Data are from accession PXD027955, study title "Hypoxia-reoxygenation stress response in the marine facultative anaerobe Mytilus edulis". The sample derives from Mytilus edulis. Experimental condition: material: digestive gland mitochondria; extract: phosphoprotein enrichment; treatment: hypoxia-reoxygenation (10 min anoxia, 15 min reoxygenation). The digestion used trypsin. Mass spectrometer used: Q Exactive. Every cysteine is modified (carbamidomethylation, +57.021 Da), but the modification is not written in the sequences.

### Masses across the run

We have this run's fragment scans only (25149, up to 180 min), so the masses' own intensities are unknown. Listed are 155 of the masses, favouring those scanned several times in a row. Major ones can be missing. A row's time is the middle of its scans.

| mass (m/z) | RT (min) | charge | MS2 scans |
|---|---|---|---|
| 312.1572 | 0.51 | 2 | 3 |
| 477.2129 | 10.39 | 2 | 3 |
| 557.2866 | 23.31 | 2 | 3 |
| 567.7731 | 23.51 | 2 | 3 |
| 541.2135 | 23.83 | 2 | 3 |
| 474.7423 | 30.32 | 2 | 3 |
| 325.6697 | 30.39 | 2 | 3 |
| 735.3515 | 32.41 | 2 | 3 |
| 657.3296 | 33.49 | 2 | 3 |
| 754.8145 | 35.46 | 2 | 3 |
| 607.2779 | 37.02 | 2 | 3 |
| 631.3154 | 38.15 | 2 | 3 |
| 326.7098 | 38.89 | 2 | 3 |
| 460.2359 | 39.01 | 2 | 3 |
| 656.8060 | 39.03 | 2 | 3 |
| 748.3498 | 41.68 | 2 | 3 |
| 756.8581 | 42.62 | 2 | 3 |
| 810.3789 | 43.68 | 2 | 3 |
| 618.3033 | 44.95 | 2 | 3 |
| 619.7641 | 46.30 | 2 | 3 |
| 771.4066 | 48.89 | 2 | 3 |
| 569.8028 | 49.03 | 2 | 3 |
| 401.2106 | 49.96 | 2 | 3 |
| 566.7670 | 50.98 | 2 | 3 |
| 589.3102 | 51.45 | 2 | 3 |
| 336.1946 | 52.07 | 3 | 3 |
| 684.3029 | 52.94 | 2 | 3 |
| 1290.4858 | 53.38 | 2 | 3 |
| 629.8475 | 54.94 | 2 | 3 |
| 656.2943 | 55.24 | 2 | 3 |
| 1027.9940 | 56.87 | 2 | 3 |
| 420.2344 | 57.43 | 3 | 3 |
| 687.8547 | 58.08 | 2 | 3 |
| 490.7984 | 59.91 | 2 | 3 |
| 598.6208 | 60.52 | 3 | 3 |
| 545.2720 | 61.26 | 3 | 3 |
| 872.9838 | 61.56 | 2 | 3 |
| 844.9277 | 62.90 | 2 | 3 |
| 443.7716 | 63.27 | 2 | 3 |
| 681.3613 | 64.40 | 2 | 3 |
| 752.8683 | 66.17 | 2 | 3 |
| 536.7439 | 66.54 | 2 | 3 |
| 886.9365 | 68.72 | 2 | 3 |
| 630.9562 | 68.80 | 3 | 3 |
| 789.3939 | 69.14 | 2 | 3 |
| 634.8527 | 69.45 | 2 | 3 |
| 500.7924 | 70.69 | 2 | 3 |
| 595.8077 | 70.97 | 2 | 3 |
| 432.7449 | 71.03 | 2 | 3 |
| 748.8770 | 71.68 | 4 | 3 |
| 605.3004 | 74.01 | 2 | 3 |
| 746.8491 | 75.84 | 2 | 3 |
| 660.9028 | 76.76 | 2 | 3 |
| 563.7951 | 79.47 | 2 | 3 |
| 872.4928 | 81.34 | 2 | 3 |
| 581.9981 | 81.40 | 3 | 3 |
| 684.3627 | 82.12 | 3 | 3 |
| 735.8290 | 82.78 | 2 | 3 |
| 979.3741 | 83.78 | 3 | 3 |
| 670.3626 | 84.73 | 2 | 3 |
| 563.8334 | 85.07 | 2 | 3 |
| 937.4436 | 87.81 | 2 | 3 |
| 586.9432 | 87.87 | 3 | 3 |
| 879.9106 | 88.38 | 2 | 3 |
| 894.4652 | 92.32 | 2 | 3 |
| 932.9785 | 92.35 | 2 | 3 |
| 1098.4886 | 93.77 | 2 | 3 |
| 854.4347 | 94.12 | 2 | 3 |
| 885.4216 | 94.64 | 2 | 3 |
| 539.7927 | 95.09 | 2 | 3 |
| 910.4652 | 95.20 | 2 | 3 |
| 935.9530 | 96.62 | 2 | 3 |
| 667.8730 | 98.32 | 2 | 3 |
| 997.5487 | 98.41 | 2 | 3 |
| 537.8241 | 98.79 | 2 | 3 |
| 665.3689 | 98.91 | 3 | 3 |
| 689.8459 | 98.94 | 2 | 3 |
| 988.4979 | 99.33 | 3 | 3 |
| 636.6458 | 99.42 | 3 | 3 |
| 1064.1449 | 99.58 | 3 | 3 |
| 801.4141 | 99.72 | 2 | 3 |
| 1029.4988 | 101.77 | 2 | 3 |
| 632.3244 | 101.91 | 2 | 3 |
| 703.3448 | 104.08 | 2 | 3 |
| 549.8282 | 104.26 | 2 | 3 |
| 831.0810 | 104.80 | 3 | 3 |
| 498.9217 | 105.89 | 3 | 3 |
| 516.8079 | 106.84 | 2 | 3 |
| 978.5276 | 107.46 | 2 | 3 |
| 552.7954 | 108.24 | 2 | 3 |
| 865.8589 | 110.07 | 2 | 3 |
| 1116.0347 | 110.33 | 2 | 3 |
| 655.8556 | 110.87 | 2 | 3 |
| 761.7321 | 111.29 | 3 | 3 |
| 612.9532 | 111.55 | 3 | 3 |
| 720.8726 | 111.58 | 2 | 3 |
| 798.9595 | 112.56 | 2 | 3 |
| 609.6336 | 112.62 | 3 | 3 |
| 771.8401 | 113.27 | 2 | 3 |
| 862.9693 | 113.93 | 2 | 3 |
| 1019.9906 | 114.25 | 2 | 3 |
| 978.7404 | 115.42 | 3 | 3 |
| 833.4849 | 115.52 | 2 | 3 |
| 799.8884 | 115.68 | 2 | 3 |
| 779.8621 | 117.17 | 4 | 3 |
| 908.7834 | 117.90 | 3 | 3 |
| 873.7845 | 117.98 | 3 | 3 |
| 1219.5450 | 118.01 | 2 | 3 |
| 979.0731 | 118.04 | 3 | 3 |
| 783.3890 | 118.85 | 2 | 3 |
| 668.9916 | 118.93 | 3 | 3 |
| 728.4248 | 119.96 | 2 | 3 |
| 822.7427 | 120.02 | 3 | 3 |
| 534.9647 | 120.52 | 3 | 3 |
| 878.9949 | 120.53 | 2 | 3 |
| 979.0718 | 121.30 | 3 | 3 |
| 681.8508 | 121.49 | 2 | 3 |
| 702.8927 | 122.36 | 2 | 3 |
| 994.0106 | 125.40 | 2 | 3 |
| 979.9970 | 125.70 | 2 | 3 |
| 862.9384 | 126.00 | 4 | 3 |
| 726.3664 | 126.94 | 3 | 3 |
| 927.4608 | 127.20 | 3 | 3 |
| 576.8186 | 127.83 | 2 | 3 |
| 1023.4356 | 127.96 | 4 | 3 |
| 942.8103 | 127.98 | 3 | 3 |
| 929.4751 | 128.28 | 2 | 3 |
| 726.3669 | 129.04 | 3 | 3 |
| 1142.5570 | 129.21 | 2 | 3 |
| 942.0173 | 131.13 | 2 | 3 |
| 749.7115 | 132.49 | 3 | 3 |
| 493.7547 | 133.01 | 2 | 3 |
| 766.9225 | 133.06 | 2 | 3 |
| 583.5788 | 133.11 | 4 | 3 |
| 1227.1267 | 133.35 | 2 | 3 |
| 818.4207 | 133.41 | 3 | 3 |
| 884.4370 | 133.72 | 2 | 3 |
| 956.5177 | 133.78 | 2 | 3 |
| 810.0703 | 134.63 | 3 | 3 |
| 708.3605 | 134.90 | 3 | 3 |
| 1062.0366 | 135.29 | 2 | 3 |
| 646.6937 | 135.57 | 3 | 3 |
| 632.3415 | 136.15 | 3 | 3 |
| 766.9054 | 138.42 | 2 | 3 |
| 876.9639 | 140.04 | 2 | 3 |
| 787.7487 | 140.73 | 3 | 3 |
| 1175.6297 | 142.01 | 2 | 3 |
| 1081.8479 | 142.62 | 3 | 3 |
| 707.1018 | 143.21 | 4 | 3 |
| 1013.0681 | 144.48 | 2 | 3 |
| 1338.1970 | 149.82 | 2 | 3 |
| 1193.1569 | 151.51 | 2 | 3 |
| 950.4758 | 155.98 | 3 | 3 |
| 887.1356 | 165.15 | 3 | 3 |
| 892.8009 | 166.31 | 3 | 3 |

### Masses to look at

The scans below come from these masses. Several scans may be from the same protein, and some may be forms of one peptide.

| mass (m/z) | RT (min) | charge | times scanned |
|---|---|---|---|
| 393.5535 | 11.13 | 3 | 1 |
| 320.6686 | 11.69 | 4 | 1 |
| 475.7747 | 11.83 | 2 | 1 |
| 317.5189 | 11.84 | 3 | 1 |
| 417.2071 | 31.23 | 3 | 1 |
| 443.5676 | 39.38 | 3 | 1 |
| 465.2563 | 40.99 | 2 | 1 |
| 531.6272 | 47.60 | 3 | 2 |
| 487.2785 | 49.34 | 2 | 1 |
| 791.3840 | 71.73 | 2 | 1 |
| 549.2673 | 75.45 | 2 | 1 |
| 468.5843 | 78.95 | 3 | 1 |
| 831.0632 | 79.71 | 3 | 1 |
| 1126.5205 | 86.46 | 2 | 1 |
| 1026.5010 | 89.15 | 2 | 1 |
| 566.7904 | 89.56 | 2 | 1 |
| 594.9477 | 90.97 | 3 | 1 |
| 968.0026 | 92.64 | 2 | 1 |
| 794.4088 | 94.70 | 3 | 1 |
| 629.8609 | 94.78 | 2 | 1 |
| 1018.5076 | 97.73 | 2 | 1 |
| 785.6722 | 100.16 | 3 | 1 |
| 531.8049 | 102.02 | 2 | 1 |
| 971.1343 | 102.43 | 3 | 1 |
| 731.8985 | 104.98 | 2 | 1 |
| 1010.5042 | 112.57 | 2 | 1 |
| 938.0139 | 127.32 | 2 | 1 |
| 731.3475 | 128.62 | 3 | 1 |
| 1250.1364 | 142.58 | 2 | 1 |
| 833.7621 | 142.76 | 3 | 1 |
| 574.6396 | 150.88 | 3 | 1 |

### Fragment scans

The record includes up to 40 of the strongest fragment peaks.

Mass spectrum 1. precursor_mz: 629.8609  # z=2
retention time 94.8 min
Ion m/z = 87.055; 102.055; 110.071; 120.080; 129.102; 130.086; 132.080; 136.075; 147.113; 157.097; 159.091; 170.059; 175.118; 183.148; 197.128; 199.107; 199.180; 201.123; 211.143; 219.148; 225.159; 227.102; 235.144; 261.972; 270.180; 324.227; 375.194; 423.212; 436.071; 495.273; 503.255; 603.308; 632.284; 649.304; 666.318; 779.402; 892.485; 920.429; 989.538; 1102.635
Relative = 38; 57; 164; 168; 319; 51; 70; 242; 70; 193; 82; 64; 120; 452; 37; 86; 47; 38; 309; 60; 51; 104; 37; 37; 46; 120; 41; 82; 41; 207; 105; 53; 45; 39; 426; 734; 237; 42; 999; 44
Assigned peaks: 129.102 = a2, 136.075 = imm Y, 157.097 = b2, 175.118 = y1, 183.148 = internal LP-CO, 211.143 = internal LP, 270.180 = b3, 324.227 = internal LPI, 375.194 = y3, 495.273 = y8(2+), 503.255 = y4, 666.318 = y5, 779.402 = y6, 892.485 = y7, 989.538 = y8
Interpretation: GVLPILYQGE(+14.02)R (confidence 0.85)
Source protein: Pyruvate kinase (MEDL_68275, A0A8S3VRA1)

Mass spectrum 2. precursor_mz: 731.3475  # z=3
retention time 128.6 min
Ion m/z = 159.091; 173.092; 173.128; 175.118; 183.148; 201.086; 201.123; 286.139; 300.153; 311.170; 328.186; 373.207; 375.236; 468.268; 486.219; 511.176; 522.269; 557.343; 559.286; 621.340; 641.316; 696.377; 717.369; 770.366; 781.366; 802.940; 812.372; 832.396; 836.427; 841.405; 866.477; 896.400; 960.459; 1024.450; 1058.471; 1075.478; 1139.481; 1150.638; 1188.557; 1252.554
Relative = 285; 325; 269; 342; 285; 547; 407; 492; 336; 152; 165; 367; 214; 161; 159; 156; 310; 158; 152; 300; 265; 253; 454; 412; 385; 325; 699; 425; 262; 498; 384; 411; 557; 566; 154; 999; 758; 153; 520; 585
Assigned peaks: 173.092 = a2, 173.128 = internal LS-CO, 175.118 = y1, 201.086 = b2, 201.123 = internal LS, 286.139 = internal VAD, 300.153 = b3, 311.170 = y5(2+), 328.186 = internal VID, 375.236 = y3, 486.219 = b5, 522.269 = y4, 557.343 = y5-CH4SO, 621.340 = y5, 717.369 = y6-CH4SO, 770.366 = b8, 781.366 = y6, 832.396 = y7-CH4SO, 841.405 = b9, 896.400 = y7, 960.459 = y9-CH4SO, 1024.450 = y9, 1075.478 = y10-CH4SO, 1139.481 = y10, 1252.554 = y11
Interpretation: AEVADVANAVIDGADCVM(+15.99)LSR (confidence 0.99)
Source protein: Pyruvate kinase (MEDL_68275, A0A8S3VRA1)

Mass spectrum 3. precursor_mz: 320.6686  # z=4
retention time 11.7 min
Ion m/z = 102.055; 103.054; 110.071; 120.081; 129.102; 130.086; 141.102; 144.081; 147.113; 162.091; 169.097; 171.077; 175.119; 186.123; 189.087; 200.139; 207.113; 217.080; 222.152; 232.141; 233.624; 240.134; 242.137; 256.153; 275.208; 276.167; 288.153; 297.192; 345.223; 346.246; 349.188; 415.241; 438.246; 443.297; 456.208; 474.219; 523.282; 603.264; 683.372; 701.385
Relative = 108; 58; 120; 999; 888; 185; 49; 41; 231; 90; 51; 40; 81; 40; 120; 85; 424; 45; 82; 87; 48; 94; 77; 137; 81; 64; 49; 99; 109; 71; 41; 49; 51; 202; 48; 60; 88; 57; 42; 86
Assigned peaks: 102.055 = imm E, 120.081 = imm F, 129.102 = y1-H2O, 130.086 = y1-NH3, 141.102 = internal PA-CO, 147.113 = y1, 169.097 = internal PA, 189.087 = internal SE-CO, 200.139 = internal AK, 207.113 = a2, 217.080 = internal SE, 222.152 = y4(2+), 275.208 = y2, 297.192 = internal PAK, 346.246 = y3, 349.188 = y9(3+), 415.241 = y7(2+), 443.297 = y4, 474.219 = internal SEKE, 523.282 = y9(2+), 683.372 = y6-H2O, 701.385 = y6
Interpretation: SFSEKEEPAKK (confidence 0.99)
Source protein: Ribosomal protein L19 (MEDL_64797, A0A8S3V9Q3)

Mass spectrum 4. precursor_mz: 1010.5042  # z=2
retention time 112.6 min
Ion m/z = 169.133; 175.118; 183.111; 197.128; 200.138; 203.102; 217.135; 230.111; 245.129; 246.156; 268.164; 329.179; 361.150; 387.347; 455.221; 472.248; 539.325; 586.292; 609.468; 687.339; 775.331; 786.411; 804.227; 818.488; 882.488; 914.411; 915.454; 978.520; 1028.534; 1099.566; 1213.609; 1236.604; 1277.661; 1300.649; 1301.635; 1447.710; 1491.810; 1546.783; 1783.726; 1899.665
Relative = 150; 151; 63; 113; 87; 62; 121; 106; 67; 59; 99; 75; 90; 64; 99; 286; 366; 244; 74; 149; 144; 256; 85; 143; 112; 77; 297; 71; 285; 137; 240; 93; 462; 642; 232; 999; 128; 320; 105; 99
Assigned peaks: 175.118 = y1, 217.135 = a2, 230.111 = internal TQ, 245.129 = b2, 246.156 = y2, 329.179 = internal TQV, 361.150 = internal MTQ, 455.221 = y4-NH3, 472.248 = y4, 586.292 = y5, 687.339 = y6, 786.411 = y7, 915.454 = y8, 1028.534 = y9, 1099.566 = y10, 1213.609 = y11, 1300.649 = y12, 1447.710 = y13, 1546.783 = y14
Interpretation: LMTQVFSNALEVTNPEAR (confidence 0.90)
Source protein: a variant or close relative of Uncharacterized protein (MEDL_54543, A0A8S3U979)

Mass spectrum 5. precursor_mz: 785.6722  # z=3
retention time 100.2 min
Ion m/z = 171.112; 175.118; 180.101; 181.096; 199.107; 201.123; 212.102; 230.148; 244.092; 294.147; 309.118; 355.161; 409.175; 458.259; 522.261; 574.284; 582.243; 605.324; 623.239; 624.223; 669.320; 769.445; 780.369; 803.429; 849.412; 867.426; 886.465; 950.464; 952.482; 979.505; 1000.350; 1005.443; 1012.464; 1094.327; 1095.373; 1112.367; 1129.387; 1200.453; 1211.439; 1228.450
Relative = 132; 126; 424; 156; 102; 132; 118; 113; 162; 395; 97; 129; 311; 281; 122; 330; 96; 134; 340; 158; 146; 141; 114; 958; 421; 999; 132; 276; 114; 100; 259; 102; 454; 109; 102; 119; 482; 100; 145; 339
Assigned peaks: 171.112 = internal PT-CO, 181.096 = internal PT-H2O, 199.107 = internal PT, 212.102 = internal PN, 230.148 = y2-CH4SO, 244.092 = internal NE, 294.147 = y2, 409.175 = y3, 458.259 = y4-CH4SO, 522.261 = y4, 574.284 = internal PTFID, 605.324 = y5-CH4SO, 623.239 = b6-H2O, 624.223 = b6-NH3, 669.320 = y5, 803.429 = y7-CH4SO, 849.412 = y7-H2O, 867.426 = y7, 950.464 = y8-CH4SO, 1000.350 = b9, 1112.367 = b10-NH3, 1129.387 = b10, 1211.439 = b11-NH3, 1228.450 = b11
Interpretation: EGPNNEEDDEVLM(+15.99)PTFIDM(+15.99)K (confidence 0.90)
Source protein: Uncharacterized protein (MEDL_54543, A0A8S3U979)

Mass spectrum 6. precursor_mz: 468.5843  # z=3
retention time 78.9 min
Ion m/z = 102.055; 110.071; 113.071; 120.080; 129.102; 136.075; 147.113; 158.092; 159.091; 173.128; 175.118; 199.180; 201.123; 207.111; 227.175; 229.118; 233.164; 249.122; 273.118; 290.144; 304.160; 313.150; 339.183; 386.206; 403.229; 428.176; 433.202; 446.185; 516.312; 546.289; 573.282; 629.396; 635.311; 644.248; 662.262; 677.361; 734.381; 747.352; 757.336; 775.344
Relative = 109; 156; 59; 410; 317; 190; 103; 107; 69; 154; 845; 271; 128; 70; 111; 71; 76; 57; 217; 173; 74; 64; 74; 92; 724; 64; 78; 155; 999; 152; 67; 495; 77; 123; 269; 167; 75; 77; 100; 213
Assigned peaks: 102.055 = imm E, 158.092 = y1-NH3, 175.118 = y1, 199.180 = internal IL-CO, 201.123 = internal ID-CO, 227.175 = internal IL, 229.118 = internal ID, 273.118 = y2-NH3, 290.144 = y2, 313.150 = b3-H2O, 386.206 = y3-NH3, 403.229 = y3, 428.176 = b4-H2O, 446.185 = b4, 516.312 = y4, 629.396 = y5, 644.248 = b6-H2O, 662.262 = b6, 747.352 = a7, 757.336 = b7-H2O, 775.344 = b7
Interpretation: DSKDSEILIIDR (confidence 0.99)
Source protein: Phosphatidylinositol-3-phosphatase SAC1 (MEDL_28240, A0A8S3S599)

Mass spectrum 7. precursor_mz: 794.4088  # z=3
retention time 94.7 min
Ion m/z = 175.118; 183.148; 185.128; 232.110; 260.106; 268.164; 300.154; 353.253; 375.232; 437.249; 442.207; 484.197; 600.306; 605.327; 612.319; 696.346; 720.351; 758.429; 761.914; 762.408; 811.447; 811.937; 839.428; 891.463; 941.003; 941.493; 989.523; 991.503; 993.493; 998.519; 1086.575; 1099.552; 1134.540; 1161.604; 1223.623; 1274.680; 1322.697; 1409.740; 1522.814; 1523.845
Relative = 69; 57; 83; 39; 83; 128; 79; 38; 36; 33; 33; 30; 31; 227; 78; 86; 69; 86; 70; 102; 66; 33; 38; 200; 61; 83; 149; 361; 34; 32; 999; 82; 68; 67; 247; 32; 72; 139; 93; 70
Assigned peaks: 175.118 = y1, 185.128 = b2, 232.110 = internal VC-CO, 260.106 = internal VC, 268.164 = internal PGL, 300.154 = b3, 375.232 = y3, 437.249 = internal LSVH, 484.197 = b5-NH3, 600.306 = b6, 605.327 = y5, 612.319 = y11(2+), 720.351 = y6, 761.914 = y14(2+), 811.447 = y15(2+), 891.463 = y16(2+), 941.003 = y17(2+), 989.523 = y9, 1086.575 = y10, 1223.623 = y11, 1322.697 = y12, 1409.740 = y13, 1522.814 = y14
Interpretation: LADSNVCVLSVHPGLVDTEVTR (confidence 0.99)
Source protein: Fibronectin type-III domain-containing protein (MEDL_43994, A0A8S3TBU3)

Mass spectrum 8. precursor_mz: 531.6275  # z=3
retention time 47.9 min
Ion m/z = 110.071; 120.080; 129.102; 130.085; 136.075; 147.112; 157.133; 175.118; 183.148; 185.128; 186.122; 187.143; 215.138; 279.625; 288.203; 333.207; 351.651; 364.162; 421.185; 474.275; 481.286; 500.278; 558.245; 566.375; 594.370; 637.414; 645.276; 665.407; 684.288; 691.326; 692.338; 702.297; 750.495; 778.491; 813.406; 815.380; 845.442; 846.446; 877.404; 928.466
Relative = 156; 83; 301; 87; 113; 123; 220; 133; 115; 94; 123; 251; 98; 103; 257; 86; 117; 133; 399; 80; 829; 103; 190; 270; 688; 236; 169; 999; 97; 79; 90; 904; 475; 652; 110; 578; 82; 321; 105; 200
Assigned peaks: 110.071 = imm H, 129.102 = y1-H2O, 130.085 = y1-NH3, 147.112 = y1, 157.133 = internal IA-CO, 175.118 = b3-H2O(2+), 185.128 = internal IA, 186.122 = y2-H2O, 279.625 = y5(2+), 333.207 = b6(2+), 351.651 = y7(2+), 364.162 = y3, 421.185 = y4, 481.286 = b4, 558.245 = y5, 566.375 = a5, 594.370 = b5, 637.414 = a6, 645.276 = y6, 665.407 = b6, 684.288 = y7-H2O, 702.297 = y7, 750.495 = a7, 778.491 = b7, 815.380 = y8, 928.466 = y9
Interpretation: RPLNIAIIGSHGCGK (confidence 0.99)
Source protein: Uncharacterized protein (MEDL_54543, A0A8S3U979)

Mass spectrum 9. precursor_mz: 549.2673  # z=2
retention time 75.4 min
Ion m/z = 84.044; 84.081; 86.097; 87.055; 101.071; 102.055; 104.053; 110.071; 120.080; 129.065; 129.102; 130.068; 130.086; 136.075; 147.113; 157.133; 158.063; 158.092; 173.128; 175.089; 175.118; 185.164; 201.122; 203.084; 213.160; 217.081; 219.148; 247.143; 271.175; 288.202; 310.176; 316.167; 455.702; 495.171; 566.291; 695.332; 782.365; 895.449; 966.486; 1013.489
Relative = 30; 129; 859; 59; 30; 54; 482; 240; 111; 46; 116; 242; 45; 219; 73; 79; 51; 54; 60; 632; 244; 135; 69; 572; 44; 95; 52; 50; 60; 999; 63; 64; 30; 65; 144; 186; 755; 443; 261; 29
Assigned peaks: 84.044 = imm E-H2O, 86.097 = imm L/I, 102.055 = imm E, 104.053 = imm M, 136.075 = imm Y, 158.092 = y1-NH3, 173.128 = internal LS-CO, 175.089 = a2, 175.118 = y1, 201.122 = internal LS, 203.084 = b2, 217.081 = internal SE, 271.175 = y2-NH3, 288.202 = y2, 316.167 = b3, 495.171 = internal SEYD, 566.291 = y4, 695.332 = y5, 782.365 = y6, 895.449 = y7, 966.486 = y8
Interpretation: MALSEYDIR (confidence 0.99)
Source protein: Transmembrane 9 superfamily member (MEDL_6781, A0A8S3QA49)

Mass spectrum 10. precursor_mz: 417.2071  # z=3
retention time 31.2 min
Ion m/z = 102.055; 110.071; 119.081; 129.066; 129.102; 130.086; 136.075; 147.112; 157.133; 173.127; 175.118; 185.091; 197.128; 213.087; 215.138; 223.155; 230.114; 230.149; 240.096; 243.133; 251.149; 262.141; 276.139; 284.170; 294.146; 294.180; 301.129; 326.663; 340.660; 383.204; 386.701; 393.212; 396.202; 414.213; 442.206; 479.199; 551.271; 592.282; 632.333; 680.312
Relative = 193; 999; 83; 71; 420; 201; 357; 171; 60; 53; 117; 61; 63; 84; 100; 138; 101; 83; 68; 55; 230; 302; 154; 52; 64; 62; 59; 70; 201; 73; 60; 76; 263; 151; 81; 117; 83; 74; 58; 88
Assigned peaks: 102.055 = imm E, 110.071 = imm H, 129.102 = y1-H2O, 130.086 = y1-NH3, 136.075 = imm Y, 147.112 = y1, 215.138 = internal EL-CO, 223.155 = a2, 230.149 = y2-CH4SO, 243.133 = internal EL, 251.149 = b2, 276.139 = b4(2+), 294.146 = y2, 301.129 = internal YH, 340.660 = b5(2+), 393.212 = y3-CH4SO, 396.202 = b3-H2O, 414.213 = b3, 551.271 = b4, 680.312 = b5
Interpretation: HLYHELYM(+15.99)K (confidence 0.99)
Source protein: Ribosomal protein L19 (MEDL_64797, A0A8S3V9Q3)

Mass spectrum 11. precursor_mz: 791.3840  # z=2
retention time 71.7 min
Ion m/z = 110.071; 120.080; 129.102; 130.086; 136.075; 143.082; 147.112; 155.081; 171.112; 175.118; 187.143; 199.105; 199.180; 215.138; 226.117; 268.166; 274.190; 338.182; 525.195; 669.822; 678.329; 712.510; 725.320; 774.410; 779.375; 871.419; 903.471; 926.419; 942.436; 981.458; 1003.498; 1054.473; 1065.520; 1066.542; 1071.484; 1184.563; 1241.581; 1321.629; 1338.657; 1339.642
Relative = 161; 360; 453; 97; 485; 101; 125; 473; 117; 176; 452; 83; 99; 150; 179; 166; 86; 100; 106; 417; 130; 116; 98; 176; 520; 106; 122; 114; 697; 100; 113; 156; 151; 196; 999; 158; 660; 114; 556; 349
Assigned peaks: 120.080 = imm F, 136.075 = imm Y, 143.082 = b2, 155.081 = internal PG, 171.112 = internal GL, 175.118 = y1, 199.105 = internal TP, 226.117 = b3-H2O, 268.166 = internal PGL, 669.822 = y11(2+), 678.329 = y5, 779.375 = y6, 942.436 = y7, 1071.484 = y8, 1184.563 = y9, 1241.581 = y10, 1321.629 = y11-NH3, 1338.657 = y11
Interpretation: AATPGLEYTNNFQR (confidence 0.99)
Source protein: Protein kinase domain-containing protein (MEDL_19092, A0A8S3R7J2)

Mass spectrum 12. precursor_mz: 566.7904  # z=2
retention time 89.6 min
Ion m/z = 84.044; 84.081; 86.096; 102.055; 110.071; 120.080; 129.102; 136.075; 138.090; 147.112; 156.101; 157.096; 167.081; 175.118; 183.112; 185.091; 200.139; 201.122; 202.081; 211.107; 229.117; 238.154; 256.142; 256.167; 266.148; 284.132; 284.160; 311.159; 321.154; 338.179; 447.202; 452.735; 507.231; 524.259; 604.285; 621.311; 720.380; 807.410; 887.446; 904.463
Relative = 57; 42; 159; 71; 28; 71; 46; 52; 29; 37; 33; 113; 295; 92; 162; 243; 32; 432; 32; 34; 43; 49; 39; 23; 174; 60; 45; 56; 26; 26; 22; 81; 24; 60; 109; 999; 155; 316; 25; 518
Assigned peaks: 84.044 = imm E-H2O, 102.055 = a1, 136.075 = imm Y, 157.096 = internal PS-CO, 167.081 = internal PS-H2O, 175.118 = y1, 185.091 = internal PS, 201.122 = a2, 211.107 = b2-H2O, 229.117 = b2, 266.148 = internal VPS-H2O, 284.160 = internal VPS, 311.159 = y4(2+), 321.154 = y2-NH3, 338.179 = y2, 447.202 = internal PWY, 452.735 = y7(2+), 507.231 = y3-NH3, 524.259 = y3, 604.285 = y4-NH3, 621.311 = y4, 720.380 = y5, 807.410 = y6, 904.463 = y7
Interpretation: EVPSVPWYR (confidence 0.99)
Source protein: Transmembrane 9 superfamily member (MEDL_6781, A0A8S3QA49)

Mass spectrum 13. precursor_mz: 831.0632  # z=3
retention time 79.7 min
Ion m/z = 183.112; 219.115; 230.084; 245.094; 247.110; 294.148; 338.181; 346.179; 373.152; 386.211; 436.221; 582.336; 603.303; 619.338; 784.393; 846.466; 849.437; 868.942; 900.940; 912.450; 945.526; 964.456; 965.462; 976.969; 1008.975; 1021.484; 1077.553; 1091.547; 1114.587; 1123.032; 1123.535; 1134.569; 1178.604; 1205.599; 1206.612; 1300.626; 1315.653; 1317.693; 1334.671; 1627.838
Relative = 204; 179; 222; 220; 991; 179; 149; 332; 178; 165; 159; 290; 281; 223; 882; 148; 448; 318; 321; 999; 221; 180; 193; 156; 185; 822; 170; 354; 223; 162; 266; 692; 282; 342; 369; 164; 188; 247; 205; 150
Assigned peaks: 183.112 = b2-CH4SO, 219.115 = a2, 247.110 = b2, 294.148 = y2, 346.179 = b3, 436.221 = y4, 868.942 = y18-CH4SO(2+), 900.940 = y18(2+), 965.462 = y19(2+), 1008.975 = y20(2+), 1077.553 = y11, 1123.032 = y22(2+), 1123.535 = y22(2+) isotope, 1178.604 = y12, 1315.653 = y13
Interpretation: VM(+15.99)VESEPTDATHTAALSAVEAAM(+15.99)K (confidence 0.90)
Source protein: Pyruvate kinase (MEDL_68275, A0A8S3VRA1)

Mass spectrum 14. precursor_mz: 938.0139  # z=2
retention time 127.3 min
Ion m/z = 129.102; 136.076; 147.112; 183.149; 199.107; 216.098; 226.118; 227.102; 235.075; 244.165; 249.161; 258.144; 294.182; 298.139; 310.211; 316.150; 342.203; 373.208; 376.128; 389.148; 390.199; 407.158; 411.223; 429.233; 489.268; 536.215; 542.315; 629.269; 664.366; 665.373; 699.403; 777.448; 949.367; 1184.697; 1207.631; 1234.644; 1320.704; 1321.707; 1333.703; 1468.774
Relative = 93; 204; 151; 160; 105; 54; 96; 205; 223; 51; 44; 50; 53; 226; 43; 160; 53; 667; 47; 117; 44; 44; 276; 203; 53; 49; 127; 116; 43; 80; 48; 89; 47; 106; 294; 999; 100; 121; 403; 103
Assigned peaks: 258.144 = internal TVG, 298.139 = b3-H2O, 310.211 = internal IVP, 316.150 = b3, 411.223 = b4-H2O, 429.233 = b4, 542.315 = b5, 1234.644 = y11, 1333.703 = y12
Interpretation: DVTLIVPEQTTVGSFIR (confidence 0.90)
Source protein: ENTPD1_3_8 (MEDL_45626, A0A8S3TTD0)
Likely interfering peptide: M(+15.99)SATFIGNSTAIQELFK [z=2] - 147.112 = y1, 235.075 = b2, 294.182 = y2, 407.158 = b4, 664.366 = y5, 777.448 = y6, 1207.631 = y11, 1320.704 = y12

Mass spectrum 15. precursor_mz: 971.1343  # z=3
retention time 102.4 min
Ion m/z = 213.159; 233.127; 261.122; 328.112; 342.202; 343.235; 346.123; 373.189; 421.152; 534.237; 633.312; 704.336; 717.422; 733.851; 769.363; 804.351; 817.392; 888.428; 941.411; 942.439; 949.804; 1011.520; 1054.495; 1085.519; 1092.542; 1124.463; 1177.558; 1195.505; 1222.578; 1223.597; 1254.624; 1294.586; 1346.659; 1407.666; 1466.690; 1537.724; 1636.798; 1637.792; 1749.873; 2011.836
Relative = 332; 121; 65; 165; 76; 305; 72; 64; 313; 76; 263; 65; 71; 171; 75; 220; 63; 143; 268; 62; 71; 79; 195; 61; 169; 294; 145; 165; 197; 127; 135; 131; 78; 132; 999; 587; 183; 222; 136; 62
Assigned peaks: 213.159 = b2, 233.127 = internal PY-CO, 261.122 = internal PY, 328.112 = internal ETD-H2O, 342.202 = b3, 343.235 = y3, 346.123 = internal ETD, 373.189 = internal CIV, 421.152 = internal PYC, 534.237 = internal PYCI, 733.851 = y13(2+), 769.363 = y14(2+), 804.351 = y7, 941.411 = y8, 1054.495 = y9, 1085.519 = y19(2+), 1177.558 = y21(2+), 1254.624 = y11, 1466.690 = y13, 1537.724 = y14, 1636.798 = y15, 1637.792 = y15 isotope, 1749.873 = y16
Interpretation: VIETDPSPYCIVAPDTVIHCEGDPVK (confidence 0.99)
Source protein: VCP (MEDL_2453, A0A8S3PZ30)

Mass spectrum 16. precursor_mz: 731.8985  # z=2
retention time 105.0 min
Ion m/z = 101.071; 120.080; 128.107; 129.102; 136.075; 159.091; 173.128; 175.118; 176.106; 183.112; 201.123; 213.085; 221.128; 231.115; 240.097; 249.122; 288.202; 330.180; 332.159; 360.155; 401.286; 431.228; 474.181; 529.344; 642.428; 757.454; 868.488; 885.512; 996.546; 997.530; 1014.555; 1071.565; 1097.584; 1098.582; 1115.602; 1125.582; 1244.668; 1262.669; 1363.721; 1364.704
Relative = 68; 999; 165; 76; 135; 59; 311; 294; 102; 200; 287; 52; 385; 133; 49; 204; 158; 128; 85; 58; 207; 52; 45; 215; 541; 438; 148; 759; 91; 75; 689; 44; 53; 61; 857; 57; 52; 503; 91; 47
Assigned peaks: 101.071 = imm Q, 120.080 = imm F, 173.128 = a2, 175.118 = y1, 183.112 = b2-H2O, 201.123 = b2, 221.128 = internal TF-CO, 249.122 = internal TF, 288.202 = y2, 330.180 = b3-H2O, 401.286 = y3, 431.228 = b4-H2O, 474.181 = internal TEQD, 529.344 = y4, 642.428 = y5, 757.454 = y6, 868.488 = y7-NH3, 885.512 = y7, 996.546 = y8-H2O, 997.530 = y8-NH3, 1014.555 = y8, 1097.584 = y9-H2O, 1098.582 = y9-NH3, 1115.602 = y9, 1244.668 = y10-H2O, 1262.669 = y10, 1363.721 = y11
Interpretation: VTFTEQDLQLLR (confidence 0.99)
Source protein: Transmembrane 9 superfamily member (MEDL_6781, A0A8S3QA49)

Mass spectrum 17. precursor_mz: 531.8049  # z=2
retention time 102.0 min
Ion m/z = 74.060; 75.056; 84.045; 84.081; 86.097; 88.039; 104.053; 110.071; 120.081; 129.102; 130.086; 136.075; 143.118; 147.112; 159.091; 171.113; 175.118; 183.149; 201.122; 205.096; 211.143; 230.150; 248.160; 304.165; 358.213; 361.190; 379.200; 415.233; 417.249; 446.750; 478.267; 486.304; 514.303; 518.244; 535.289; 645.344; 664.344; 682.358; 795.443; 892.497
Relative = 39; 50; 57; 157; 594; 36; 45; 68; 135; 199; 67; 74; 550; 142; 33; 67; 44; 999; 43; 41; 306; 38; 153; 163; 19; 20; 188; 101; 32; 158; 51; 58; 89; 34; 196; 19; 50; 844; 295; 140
Assigned peaks: 74.060 = imm T, 84.081 = imm K-NH3, 86.097 = imm L/I, 104.053 = imm M, 120.081 = imm F, 129.102 = y1-H2O, 130.086 = y1-NH3, 143.118 = a2, 147.112 = y1, 171.113 = b2, 183.149 = internal IP-CO, 205.096 = internal FG, 211.143 = internal IP, 230.150 = y2-H2O, 248.160 = y2, 304.165 = internal FGV, 358.213 = internal PIF, 361.190 = y3-H2O, 379.200 = y3, 415.233 = internal PIFG, 417.249 = internal IFGV, 446.750 = y8(2+), 478.267 = y4, 514.303 = internal PIFGV, 535.289 = y5, 645.344 = internal PIFGVM, 664.344 = y6-H2O, 682.358 = y6, 795.443 = y7, 892.497 = y8
Interpretation: GIPIFGVMTK (confidence 0.99)
Source protein: Uncharacterized protein (MEDL_54543, A0A8S3U979)

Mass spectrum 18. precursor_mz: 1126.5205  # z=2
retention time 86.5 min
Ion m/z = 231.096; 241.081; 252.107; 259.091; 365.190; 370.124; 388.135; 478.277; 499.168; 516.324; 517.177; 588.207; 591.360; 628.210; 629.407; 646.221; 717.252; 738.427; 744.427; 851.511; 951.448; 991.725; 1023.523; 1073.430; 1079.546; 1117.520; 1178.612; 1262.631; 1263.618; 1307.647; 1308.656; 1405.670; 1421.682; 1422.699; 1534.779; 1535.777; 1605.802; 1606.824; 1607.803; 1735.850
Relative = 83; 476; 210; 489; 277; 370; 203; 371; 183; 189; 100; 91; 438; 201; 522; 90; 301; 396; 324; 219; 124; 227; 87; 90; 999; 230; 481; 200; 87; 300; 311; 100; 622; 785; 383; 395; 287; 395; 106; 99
Assigned peaks: 231.096 = a2, 241.081 = b2-H2O, 259.091 = b2, 370.124 = b3-H2O, 388.135 = b3, 499.168 = b4-H2O, 516.324 = y5, 517.177 = b4, 628.210 = b5-H2O, 629.407 = y6, 646.221 = b5, 717.252 = b6, 744.427 = y7, 1073.430 = b9, 1079.546 = y10, 1117.520 = p-NH3(2+), 1178.612 = y11, 1307.647 = y12, 1308.656 = y12 isotope, 1421.682 = y13, 1534.779 = y14, 1535.777 = y14 isotope, 1605.802 = y15
Interpretation: EEEEEALNEVGYDDIGGVRK picked at isotope +1 (confidence 0.95)
Source protein: VCP (MEDL_2453, A0A8S3PZ30)

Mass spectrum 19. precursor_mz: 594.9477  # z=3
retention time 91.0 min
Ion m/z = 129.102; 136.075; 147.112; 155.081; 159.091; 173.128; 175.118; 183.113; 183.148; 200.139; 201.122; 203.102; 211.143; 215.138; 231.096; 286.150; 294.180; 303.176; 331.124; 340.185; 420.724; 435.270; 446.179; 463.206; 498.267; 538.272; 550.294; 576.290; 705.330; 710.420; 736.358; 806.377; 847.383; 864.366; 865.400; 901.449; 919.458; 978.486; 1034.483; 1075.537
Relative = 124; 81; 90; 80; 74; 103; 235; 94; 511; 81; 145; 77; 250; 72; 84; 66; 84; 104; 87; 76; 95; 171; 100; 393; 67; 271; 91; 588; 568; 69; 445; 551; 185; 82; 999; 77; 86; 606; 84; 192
Assigned peaks: 173.128 = a2, 175.118 = y1, 183.113 = b2-H2O, 201.122 = b2, 286.150 = y2-NH3, 303.176 = y2, 331.124 = internal SGAD, 446.179 = y3-NH3, 463.206 = y3, 576.290 = y4, 705.330 = y5, 806.377 = y6, 864.366 = b9, 901.449 = y7-H2O, 919.458 = y7, 1034.483 = y8
Interpretation: VTEGFSGADLTEICQR (confidence 0.99)
Source protein: VCP (MEDL_2453, A0A8S3PZ30)

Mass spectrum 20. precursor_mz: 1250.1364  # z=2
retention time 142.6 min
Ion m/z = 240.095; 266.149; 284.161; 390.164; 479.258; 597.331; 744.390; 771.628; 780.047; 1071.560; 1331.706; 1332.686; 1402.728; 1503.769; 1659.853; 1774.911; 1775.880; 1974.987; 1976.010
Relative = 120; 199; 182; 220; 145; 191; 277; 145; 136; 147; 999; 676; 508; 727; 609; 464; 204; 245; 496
Assigned peaks: 240.095 = b2-H2O, 266.149 = internal PVS-H2O, 284.161 = internal PVS, 390.164 = internal PYE, 479.258 = y4-NH3, 597.331 = y5, 744.390 = y6, 1071.560 = y9, 1331.706 = y11, 1402.728 = y12, 1503.769 = y13, 1659.853 = y15, 1774.911 = y16, 1974.987 = y18
Interpretation: EQAPVSLDGVTAPYEVVFTYSVK (confidence 0.90)
Source protein: Transmembrane 9 superfamily member (MEDL_6781, A0A8S3QA49)

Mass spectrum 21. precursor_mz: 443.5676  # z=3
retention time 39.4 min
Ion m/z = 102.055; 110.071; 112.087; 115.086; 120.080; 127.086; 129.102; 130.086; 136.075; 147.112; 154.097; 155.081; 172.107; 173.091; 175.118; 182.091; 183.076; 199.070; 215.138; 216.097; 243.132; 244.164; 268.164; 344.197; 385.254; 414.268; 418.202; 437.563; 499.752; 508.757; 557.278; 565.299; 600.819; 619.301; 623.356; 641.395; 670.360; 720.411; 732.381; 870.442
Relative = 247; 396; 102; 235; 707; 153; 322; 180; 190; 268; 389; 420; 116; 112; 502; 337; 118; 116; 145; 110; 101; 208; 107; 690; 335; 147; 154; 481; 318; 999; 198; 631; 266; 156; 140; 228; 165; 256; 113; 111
Assigned peaks: 102.055 = imm E, 112.087 = imm R-NH3, 172.107 = a2, 175.118 = y1, 182.091 = b2-H2O, 183.076 = b2-NH3, 215.138 = internal IE-CO, 243.132 = internal IE, 344.197 = y5(2+), 418.202 = y3, 437.563 = p-H2O(3+), 499.752 = y8-H2O(2+), 508.757 = y8(2+), 557.278 = y4-NH3, 565.299 = y9(2+), 600.819 = y10(2+), 670.360 = y5-NH3, 870.442 = y7-NH3
Interpretation: QAIEAEIRNER (confidence 0.99)
Source protein: VCP (MEDL_2453, A0A8S3PZ30)

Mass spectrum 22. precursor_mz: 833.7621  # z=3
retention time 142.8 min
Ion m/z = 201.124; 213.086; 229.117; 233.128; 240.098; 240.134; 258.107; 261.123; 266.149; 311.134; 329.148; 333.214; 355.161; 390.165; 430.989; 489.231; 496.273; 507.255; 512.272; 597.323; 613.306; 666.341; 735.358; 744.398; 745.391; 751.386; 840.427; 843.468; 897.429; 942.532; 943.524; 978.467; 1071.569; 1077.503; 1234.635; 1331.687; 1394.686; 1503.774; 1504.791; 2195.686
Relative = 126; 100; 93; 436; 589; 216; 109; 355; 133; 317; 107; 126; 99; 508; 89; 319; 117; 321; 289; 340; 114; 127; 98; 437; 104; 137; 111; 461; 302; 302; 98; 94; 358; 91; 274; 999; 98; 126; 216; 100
Same neutral mass as scan 20, in a different charge state and at about the same time. The peaks in common include scan 20's y5, y6, y9, y11 and y13.
Assigned peaks: 201.124 = internal SL, 229.117 = internal LD, 233.128 = internal PY-CO, 240.098 = b2-H2O, 258.107 = b2, 261.123 = internal PY, 311.134 = b3-H2O, 329.148 = b3, 333.214 = y3, 390.165 = internal PYE, 489.231 = internal PYEV, 496.273 = y4, 507.255 = b5-H2O, 512.272 = internal PVSLD, 597.323 = y5, 666.341 = y11(2+), 744.398 = y6, 843.468 = y7, 897.429 = b9, 942.532 = y8, 1071.569 = y9, 1234.635 = y10, 1331.687 = y11, 1503.774 = y13
Interpretation: EQAPVSLDGVTAPYEVVFTYSVK (confidence 0.99)
Source protein: Transmembrane 9 superfamily member (MEDL_6781, A0A8S3QA49)

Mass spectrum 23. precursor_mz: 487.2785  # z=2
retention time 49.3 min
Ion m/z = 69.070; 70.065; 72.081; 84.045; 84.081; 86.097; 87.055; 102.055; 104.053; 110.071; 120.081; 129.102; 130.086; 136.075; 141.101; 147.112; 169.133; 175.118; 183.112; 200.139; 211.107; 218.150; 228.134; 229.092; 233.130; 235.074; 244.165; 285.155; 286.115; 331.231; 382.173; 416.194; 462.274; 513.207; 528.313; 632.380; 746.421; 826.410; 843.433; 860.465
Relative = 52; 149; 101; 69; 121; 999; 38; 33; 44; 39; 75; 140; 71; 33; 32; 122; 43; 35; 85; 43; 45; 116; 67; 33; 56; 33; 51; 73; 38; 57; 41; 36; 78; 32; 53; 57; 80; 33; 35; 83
Assigned peaks: 84.081 = imm K-NH3, 86.097 = imm L/I, 87.055 = imm N, 104.053 = imm M, 129.102 = y1-H2O, 130.086 = y1-NH3, 147.112 = y1, 200.139 = a2, 211.107 = b2-NH3, 218.150 = y2, 228.134 = b2, 229.092 = internal NN, 285.155 = internal NGL, 286.115 = internal NNG, 331.231 = y3, 382.173 = b4-NH3, 416.194 = internal NGLM, 462.274 = y4, 632.380 = y6, 746.421 = y7, 843.433 = y8-NH3, 860.465 = y8
Interpretation: INNGLMIAK (confidence 0.99)
Source protein: Pyruvate kinase (MEDL_68275, A0A8S3VRA1)

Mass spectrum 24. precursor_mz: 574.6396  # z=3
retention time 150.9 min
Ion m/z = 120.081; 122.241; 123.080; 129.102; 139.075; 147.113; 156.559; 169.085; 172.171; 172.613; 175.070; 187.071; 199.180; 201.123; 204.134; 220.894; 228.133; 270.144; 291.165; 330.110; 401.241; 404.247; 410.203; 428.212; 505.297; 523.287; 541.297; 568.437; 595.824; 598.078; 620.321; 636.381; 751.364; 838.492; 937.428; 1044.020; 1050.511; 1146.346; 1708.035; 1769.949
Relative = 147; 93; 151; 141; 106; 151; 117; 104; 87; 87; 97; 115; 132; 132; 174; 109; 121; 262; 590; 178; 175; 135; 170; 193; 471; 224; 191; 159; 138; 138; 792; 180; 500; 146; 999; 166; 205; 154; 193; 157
Assigned peaks: 129.102 = y1-H2O, 147.113 = y1, 175.070 = b2, 187.071 = internal GE, 201.123 = internal SL, 204.134 = y2, 270.144 = b3-H2O, 291.165 = y3, 401.241 = b4, 404.247 = y4, 505.297 = y5, 541.297 = b6-H2O, 620.321 = y6, 751.364 = y7, 937.428 = y9, 1050.511 = y10
Interpretation: SSLLSAILGEMDTISGK (confidence 0.99)
Source protein: ABCC3 (MEDL_1952, A0A8S3PTP3)

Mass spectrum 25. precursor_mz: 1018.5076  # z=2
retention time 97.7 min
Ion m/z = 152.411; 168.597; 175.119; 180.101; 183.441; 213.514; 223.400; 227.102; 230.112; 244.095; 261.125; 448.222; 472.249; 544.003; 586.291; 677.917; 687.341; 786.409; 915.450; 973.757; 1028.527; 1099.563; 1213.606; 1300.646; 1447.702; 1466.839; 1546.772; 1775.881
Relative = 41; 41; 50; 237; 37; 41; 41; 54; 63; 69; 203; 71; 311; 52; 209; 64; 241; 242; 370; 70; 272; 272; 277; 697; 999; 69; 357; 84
Compared with scan 4, the neutral mass is about 16.01 Da heavier. The peaks in common include scan 4's y7, y8, y9, y10, y11, y12, y13 and y14.
Assigned peaks: 175.119 = y1, 227.102 = internal PE, 230.112 = internal TQ, 261.125 = b2, 472.249 = y4, 586.291 = y5, 687.341 = y6, 786.409 = y7, 915.450 = y8, 1028.527 = y9, 1099.563 = y10, 1213.606 = y11, 1300.646 = y12, 1447.702 = y13, 1546.772 = y14, 1775.881 = y16
Interpretation: LM(+15.99)TQVFSNALEVTNPEAR (confidence 0.99)
Source protein: a variant or close relative of Uncharacterized protein (MEDL_54543, A0A8S3U979)

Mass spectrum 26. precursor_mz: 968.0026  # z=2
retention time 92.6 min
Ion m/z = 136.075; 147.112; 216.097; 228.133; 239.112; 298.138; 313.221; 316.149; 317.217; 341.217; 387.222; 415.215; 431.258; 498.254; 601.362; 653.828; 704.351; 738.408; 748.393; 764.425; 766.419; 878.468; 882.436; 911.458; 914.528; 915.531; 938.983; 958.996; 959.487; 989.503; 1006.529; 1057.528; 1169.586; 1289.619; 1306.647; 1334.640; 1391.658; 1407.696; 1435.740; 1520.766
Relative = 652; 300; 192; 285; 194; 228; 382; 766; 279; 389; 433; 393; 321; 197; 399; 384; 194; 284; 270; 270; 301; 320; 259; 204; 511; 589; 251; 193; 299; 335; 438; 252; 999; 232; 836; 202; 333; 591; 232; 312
Assigned peaks: 136.075 = imm Y, 147.112 = y1, 228.133 = internal LN, 239.112 = internal TH, 298.138 = b3-H2O, 316.149 = b3, 317.217 = y3, 387.222 = a4, 415.215 = b4, 431.258 = y4, 601.362 = y6, 653.828 = y11(2+), 704.351 = y12(2+), 748.393 = b7-H2O, 764.425 = y7, 878.468 = y8, 911.458 = y16(2+), 958.996 = p-H2O(2+), 959.487 = p-NH3(2+), 989.503 = y9-NH3, 1006.529 = y9, 1057.528 = b9, 1169.586 = y10, 1289.619 = y11-NH3, 1306.647 = y11, 1334.640 = b11, 1391.658 = b12, 1407.696 = y12, 1520.766 = y13
Interpretation: LSDVLTHYQNYGLNGLK (confidence 0.99)
Source protein: Uncharacterized protein (MEDL_54543, A0A8S3U979)

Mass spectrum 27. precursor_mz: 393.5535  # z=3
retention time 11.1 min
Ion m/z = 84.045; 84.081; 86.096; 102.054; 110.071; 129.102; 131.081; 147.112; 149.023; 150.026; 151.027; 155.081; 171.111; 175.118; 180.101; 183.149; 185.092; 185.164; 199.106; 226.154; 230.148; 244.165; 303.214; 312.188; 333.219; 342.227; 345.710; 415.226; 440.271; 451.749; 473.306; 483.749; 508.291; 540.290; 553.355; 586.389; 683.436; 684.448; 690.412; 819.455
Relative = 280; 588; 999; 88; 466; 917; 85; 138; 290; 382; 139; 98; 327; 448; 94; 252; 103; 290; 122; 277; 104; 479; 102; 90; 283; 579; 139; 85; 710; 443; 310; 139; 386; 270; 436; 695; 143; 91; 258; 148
Assigned peaks: 84.045 = imm E-H2O, 84.081 = imm K-NH3, 86.096 = imm L/I, 102.054 = imm E, 110.071 = imm H, 175.118 = y1, 185.164 = a2, 303.214 = y2, 345.710 = y5(2+), 440.271 = y3, 451.749 = y7-CH4SO(2+), 483.749 = y7(2+), 508.291 = y8-CH4SO(2+), 540.290 = y8(2+), 553.355 = y4, 690.412 = y5, 819.455 = y6
Interpretation: VLM(+15.99)EHIHKR (confidence 0.99)
Source protein: Ribosomal protein L19 (MEDL_64797, A0A8S3V9Q3)

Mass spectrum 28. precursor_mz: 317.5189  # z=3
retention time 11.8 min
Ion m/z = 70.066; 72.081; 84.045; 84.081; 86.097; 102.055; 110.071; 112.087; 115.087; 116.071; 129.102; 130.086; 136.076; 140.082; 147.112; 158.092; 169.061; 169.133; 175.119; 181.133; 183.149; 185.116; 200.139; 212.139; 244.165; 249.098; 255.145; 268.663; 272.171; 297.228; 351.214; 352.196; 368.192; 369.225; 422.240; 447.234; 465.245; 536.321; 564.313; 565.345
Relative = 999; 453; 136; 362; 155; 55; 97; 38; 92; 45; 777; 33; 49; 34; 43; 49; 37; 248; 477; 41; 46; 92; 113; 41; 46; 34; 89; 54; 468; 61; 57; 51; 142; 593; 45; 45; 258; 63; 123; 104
Assigned peaks: 70.066 = imm P, 72.081 = imm V, 84.045 = imm E-H2O, 84.081 = imm K-NH3, 102.055 = a1, 112.087 = imm R-NH3, 158.092 = y1-NH3, 169.061 = b2-H2O, 175.119 = y1, 185.116 = y3(2+), 200.139 = internal AK, 255.145 = y2-NH3, 272.171 = y2, 351.214 = y3-H2O, 352.196 = y3-NH3, 368.192 = b4-H2O, 369.225 = y3, 465.245 = b5-H2O, 564.313 = b6-H2O, 565.345 = y5
Interpretation: EGAKPVPPR (confidence 0.99)
Source protein: Uncharacterized protein (MEDL_54543, A0A8S3U979)

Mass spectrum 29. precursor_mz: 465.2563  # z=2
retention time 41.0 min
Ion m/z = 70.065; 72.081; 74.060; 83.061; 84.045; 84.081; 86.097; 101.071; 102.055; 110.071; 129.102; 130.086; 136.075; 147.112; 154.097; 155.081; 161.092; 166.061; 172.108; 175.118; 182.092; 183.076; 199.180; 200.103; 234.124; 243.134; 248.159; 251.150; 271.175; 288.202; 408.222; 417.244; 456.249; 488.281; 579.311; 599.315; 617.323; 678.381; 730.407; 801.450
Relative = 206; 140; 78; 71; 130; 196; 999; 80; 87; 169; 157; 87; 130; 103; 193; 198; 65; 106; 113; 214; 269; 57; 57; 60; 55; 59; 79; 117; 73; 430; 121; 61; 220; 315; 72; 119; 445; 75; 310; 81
Assigned peaks: 84.045 = imm E-H2O, 86.097 = imm L/I, 101.071 = a1, 102.055 = imm E, 172.108 = a2, 175.118 = y1, 182.092 = b2-H2O, 183.076 = b2-NH3, 200.103 = b2, 243.134 = internal IE, 271.175 = y2-NH3, 288.202 = y2, 417.244 = y3, 456.249 = p-H2O(2+), 488.281 = y4, 599.315 = y5-H2O, 617.323 = y5, 730.407 = y6, 801.450 = y7
Interpretation: QAIEAEIR (confidence 0.99)
Source protein: VCP (MEDL_2453, A0A8S3PZ30)

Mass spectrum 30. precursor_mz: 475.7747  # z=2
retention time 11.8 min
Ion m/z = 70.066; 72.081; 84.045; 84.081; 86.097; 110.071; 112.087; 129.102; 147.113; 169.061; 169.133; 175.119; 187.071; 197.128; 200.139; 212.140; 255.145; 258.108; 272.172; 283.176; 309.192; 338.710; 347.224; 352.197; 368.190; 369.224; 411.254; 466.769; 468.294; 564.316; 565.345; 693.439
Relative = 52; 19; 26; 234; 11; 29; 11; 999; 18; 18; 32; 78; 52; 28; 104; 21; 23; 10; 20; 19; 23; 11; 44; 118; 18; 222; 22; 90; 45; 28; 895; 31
Same neutral mass as scan 28, at another charge and at about the same time. Shared peaks include scan 28's y1, y2, y3 and y5.
Assigned peaks: 70.066 = imm P, 72.081 = imm V, 84.045 = imm E-H2O, 84.081 = imm K-NH3, 112.087 = imm R-NH3, 169.061 = b2-H2O, 169.133 = internal PV-CO, 175.119 = y1, 187.071 = b2, 197.128 = internal PV, 200.139 = internal AK, 255.145 = y2-NH3, 258.108 = b3, 272.172 = y2, 283.176 = y5(2+), 338.710 = y6-NH3(2+), 347.224 = y6(2+), 352.197 = y3-NH3, 368.190 = b4-H2O, 369.224 = y3, 411.254 = y8(2+), 466.769 = p-H2O(2+), 468.294 = y4, 564.316 = b6-H2O, 565.345 = y5, 693.439 = y6
Interpretation: EGAKPVPPR (confidence 0.99)
Source protein: Uncharacterized protein (MEDL_54543, A0A8S3U979)

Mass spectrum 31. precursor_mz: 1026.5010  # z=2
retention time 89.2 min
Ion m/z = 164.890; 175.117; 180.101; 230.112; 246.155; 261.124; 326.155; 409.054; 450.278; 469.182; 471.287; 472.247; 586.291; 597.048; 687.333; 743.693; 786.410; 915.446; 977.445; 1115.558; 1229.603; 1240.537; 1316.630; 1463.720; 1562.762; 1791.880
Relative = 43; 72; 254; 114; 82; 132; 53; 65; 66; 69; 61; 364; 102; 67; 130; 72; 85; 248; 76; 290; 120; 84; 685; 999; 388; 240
Assigned peaks: none
Interpretation: not identified

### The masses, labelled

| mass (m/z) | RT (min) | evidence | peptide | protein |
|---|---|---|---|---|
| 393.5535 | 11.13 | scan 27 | VLM(+15.99)EHIHKR | Ribosomal protein L19 (A0A8S3V9Q3) |
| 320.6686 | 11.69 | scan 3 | SFSEKEEPAKK | Ribosomal protein L19 (A0A8S3V9Q3) |
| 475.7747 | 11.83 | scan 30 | EGAKPVPPR | Uncharacterized protein (A0A8S3U979) |
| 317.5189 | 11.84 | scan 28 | EGAKPVPPR | Uncharacterized protein (A0A8S3U979) |
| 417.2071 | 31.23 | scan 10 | HLYHELYM(+15.99)K | Ribosomal protein L19 (A0A8S3V9Q3) |
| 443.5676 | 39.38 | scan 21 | QAIEAEIRNER | VCP (A0A8S3PZ30) |
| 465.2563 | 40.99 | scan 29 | QAIEAEIR | VCP (A0A8S3PZ30) |
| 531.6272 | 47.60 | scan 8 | RPLNIAIIGSHGCGK | Uncharacterized protein (A0A8S3U979) |
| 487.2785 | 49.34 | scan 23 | INNGLMIAK | Pyruvate kinase (A0A8S3VRA1) |
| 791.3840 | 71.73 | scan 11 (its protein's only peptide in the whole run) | AATPGLEYTNNFQR | Protein kinase domain-containing protein (A0A8S3R7J2) (rests on one peptide) |
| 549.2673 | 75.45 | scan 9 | MALSEYDIR | Transmembrane 9 superfamily member (A0A8S3QA49) |
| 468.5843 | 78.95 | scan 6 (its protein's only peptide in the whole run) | DSKDSEILIIDR | Phosphatidylinositol-3-phosphatase SAC1 (A0A8S3S599) (rests on one peptide) |
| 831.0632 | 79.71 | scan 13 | VM(+15.99)VESEPTDATHTAALSAVEAAM(+15.99)K | Pyruvate kinase (A0A8S3VRA1) |
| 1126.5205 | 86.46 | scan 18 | EEEEEALNEVGYDDIGGVRK picked at isotope +1 | VCP (A0A8S3PZ30) |
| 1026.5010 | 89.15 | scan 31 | unknown | - |
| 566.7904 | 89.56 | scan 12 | EVPSVPWYR | Transmembrane 9 superfamily member (A0A8S3QA49) |
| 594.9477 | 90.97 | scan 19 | VTEGFSGADLTEICQR | VCP (A0A8S3PZ30) |
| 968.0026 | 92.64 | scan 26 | LSDVLTHYQNYGLNGLK | Uncharacterized protein (A0A8S3U979) |
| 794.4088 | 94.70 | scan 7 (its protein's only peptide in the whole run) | LADSNVCVLSVHPGLVDTEVTR | Fibronectin type-III domain-containing protein (A0A8S3TBU3) (rests on one peptide) |
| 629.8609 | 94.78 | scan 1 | GVLPILYQGE(+14.02)R | Pyruvate kinase (A0A8S3VRA1) |
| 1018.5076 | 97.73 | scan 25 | LM(+15.99)TQVFSNALEVTNPEAR | a variant or close relative of Uncharacterized protein (A0A8S3U979) |
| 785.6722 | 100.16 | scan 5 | EGPNNEEDDEVLM(+15.99)PTFIDM(+15.99)K | Uncharacterized protein (A0A8S3U979) |
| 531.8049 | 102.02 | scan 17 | GIPIFGVMTK | Uncharacterized protein (A0A8S3U979) |
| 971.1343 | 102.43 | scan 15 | VIETDPSPYCIVAPDTVIHCEGDPVK | VCP (A0A8S3PZ30) |
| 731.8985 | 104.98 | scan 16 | VTFTEQDLQLLR | Transmembrane 9 superfamily member (A0A8S3QA49) |
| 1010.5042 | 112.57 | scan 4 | LMTQVFSNALEVTNPEAR | a variant or close relative of Uncharacterized protein (A0A8S3U979) |
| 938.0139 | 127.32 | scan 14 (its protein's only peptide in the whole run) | DVTLIVPEQTTVGSFIR | ENTPD1_3_8 (A0A8S3TTD0) (rests on one peptide) |
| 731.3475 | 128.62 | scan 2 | AEVADVANAVIDGADCVM(+15.99)LSR | Pyruvate kinase (A0A8S3VRA1) |
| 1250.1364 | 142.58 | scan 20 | EQAPVSLDGVTAPYEVVFTYSVK | Transmembrane 9 superfamily member (A0A8S3QA49) |
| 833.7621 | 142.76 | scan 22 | EQAPVSLDGVTAPYEVVFTYSVK | Transmembrane 9 superfamily member (A0A8S3QA49) |
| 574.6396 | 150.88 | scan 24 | SSLLSAILGEMDTISGK | ABCC3 (A0A8S3PTP3) |

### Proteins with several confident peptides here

- Scans 1, 2, 13 and 23: 4 peptides of Pyruvate kinase (MEDL_68275, A0A8S3VRA1). These scans cover residues 328-348, 385-408, 454-464 and 476-484 of its 548 residues.
- Scans 3, 10 and 27: 3 peptides of Ribosomal protein L19 (MEDL_64797, A0A8S3V9Q3). These scans cover residues 118-126, 137-145 and 187-197 of its 197 residues.
- Scans 4, 5, 8, 17, 25, 26, 28 and 30: 6 peptides of Uncharacterized protein (MEDL_54543, A0A8S3U979) or of its close relatives.
- Scans 9, 12, 16, 20 and 22: 4 peptides of Transmembrane 9 superfamily member (MEDL_6781, A0A8S3QA49). These scans cover residues 73-81, 94-105, 168-190 and 410-418 of its 563 residues.
- Scans 15, 18, 19, 21 and 29: 5 peptides of VCP (MEDL_2453, A0A8S3PZ30). These scans cover residues 56-81, 83-102, 569-584 and 592-602 of its 695 residues.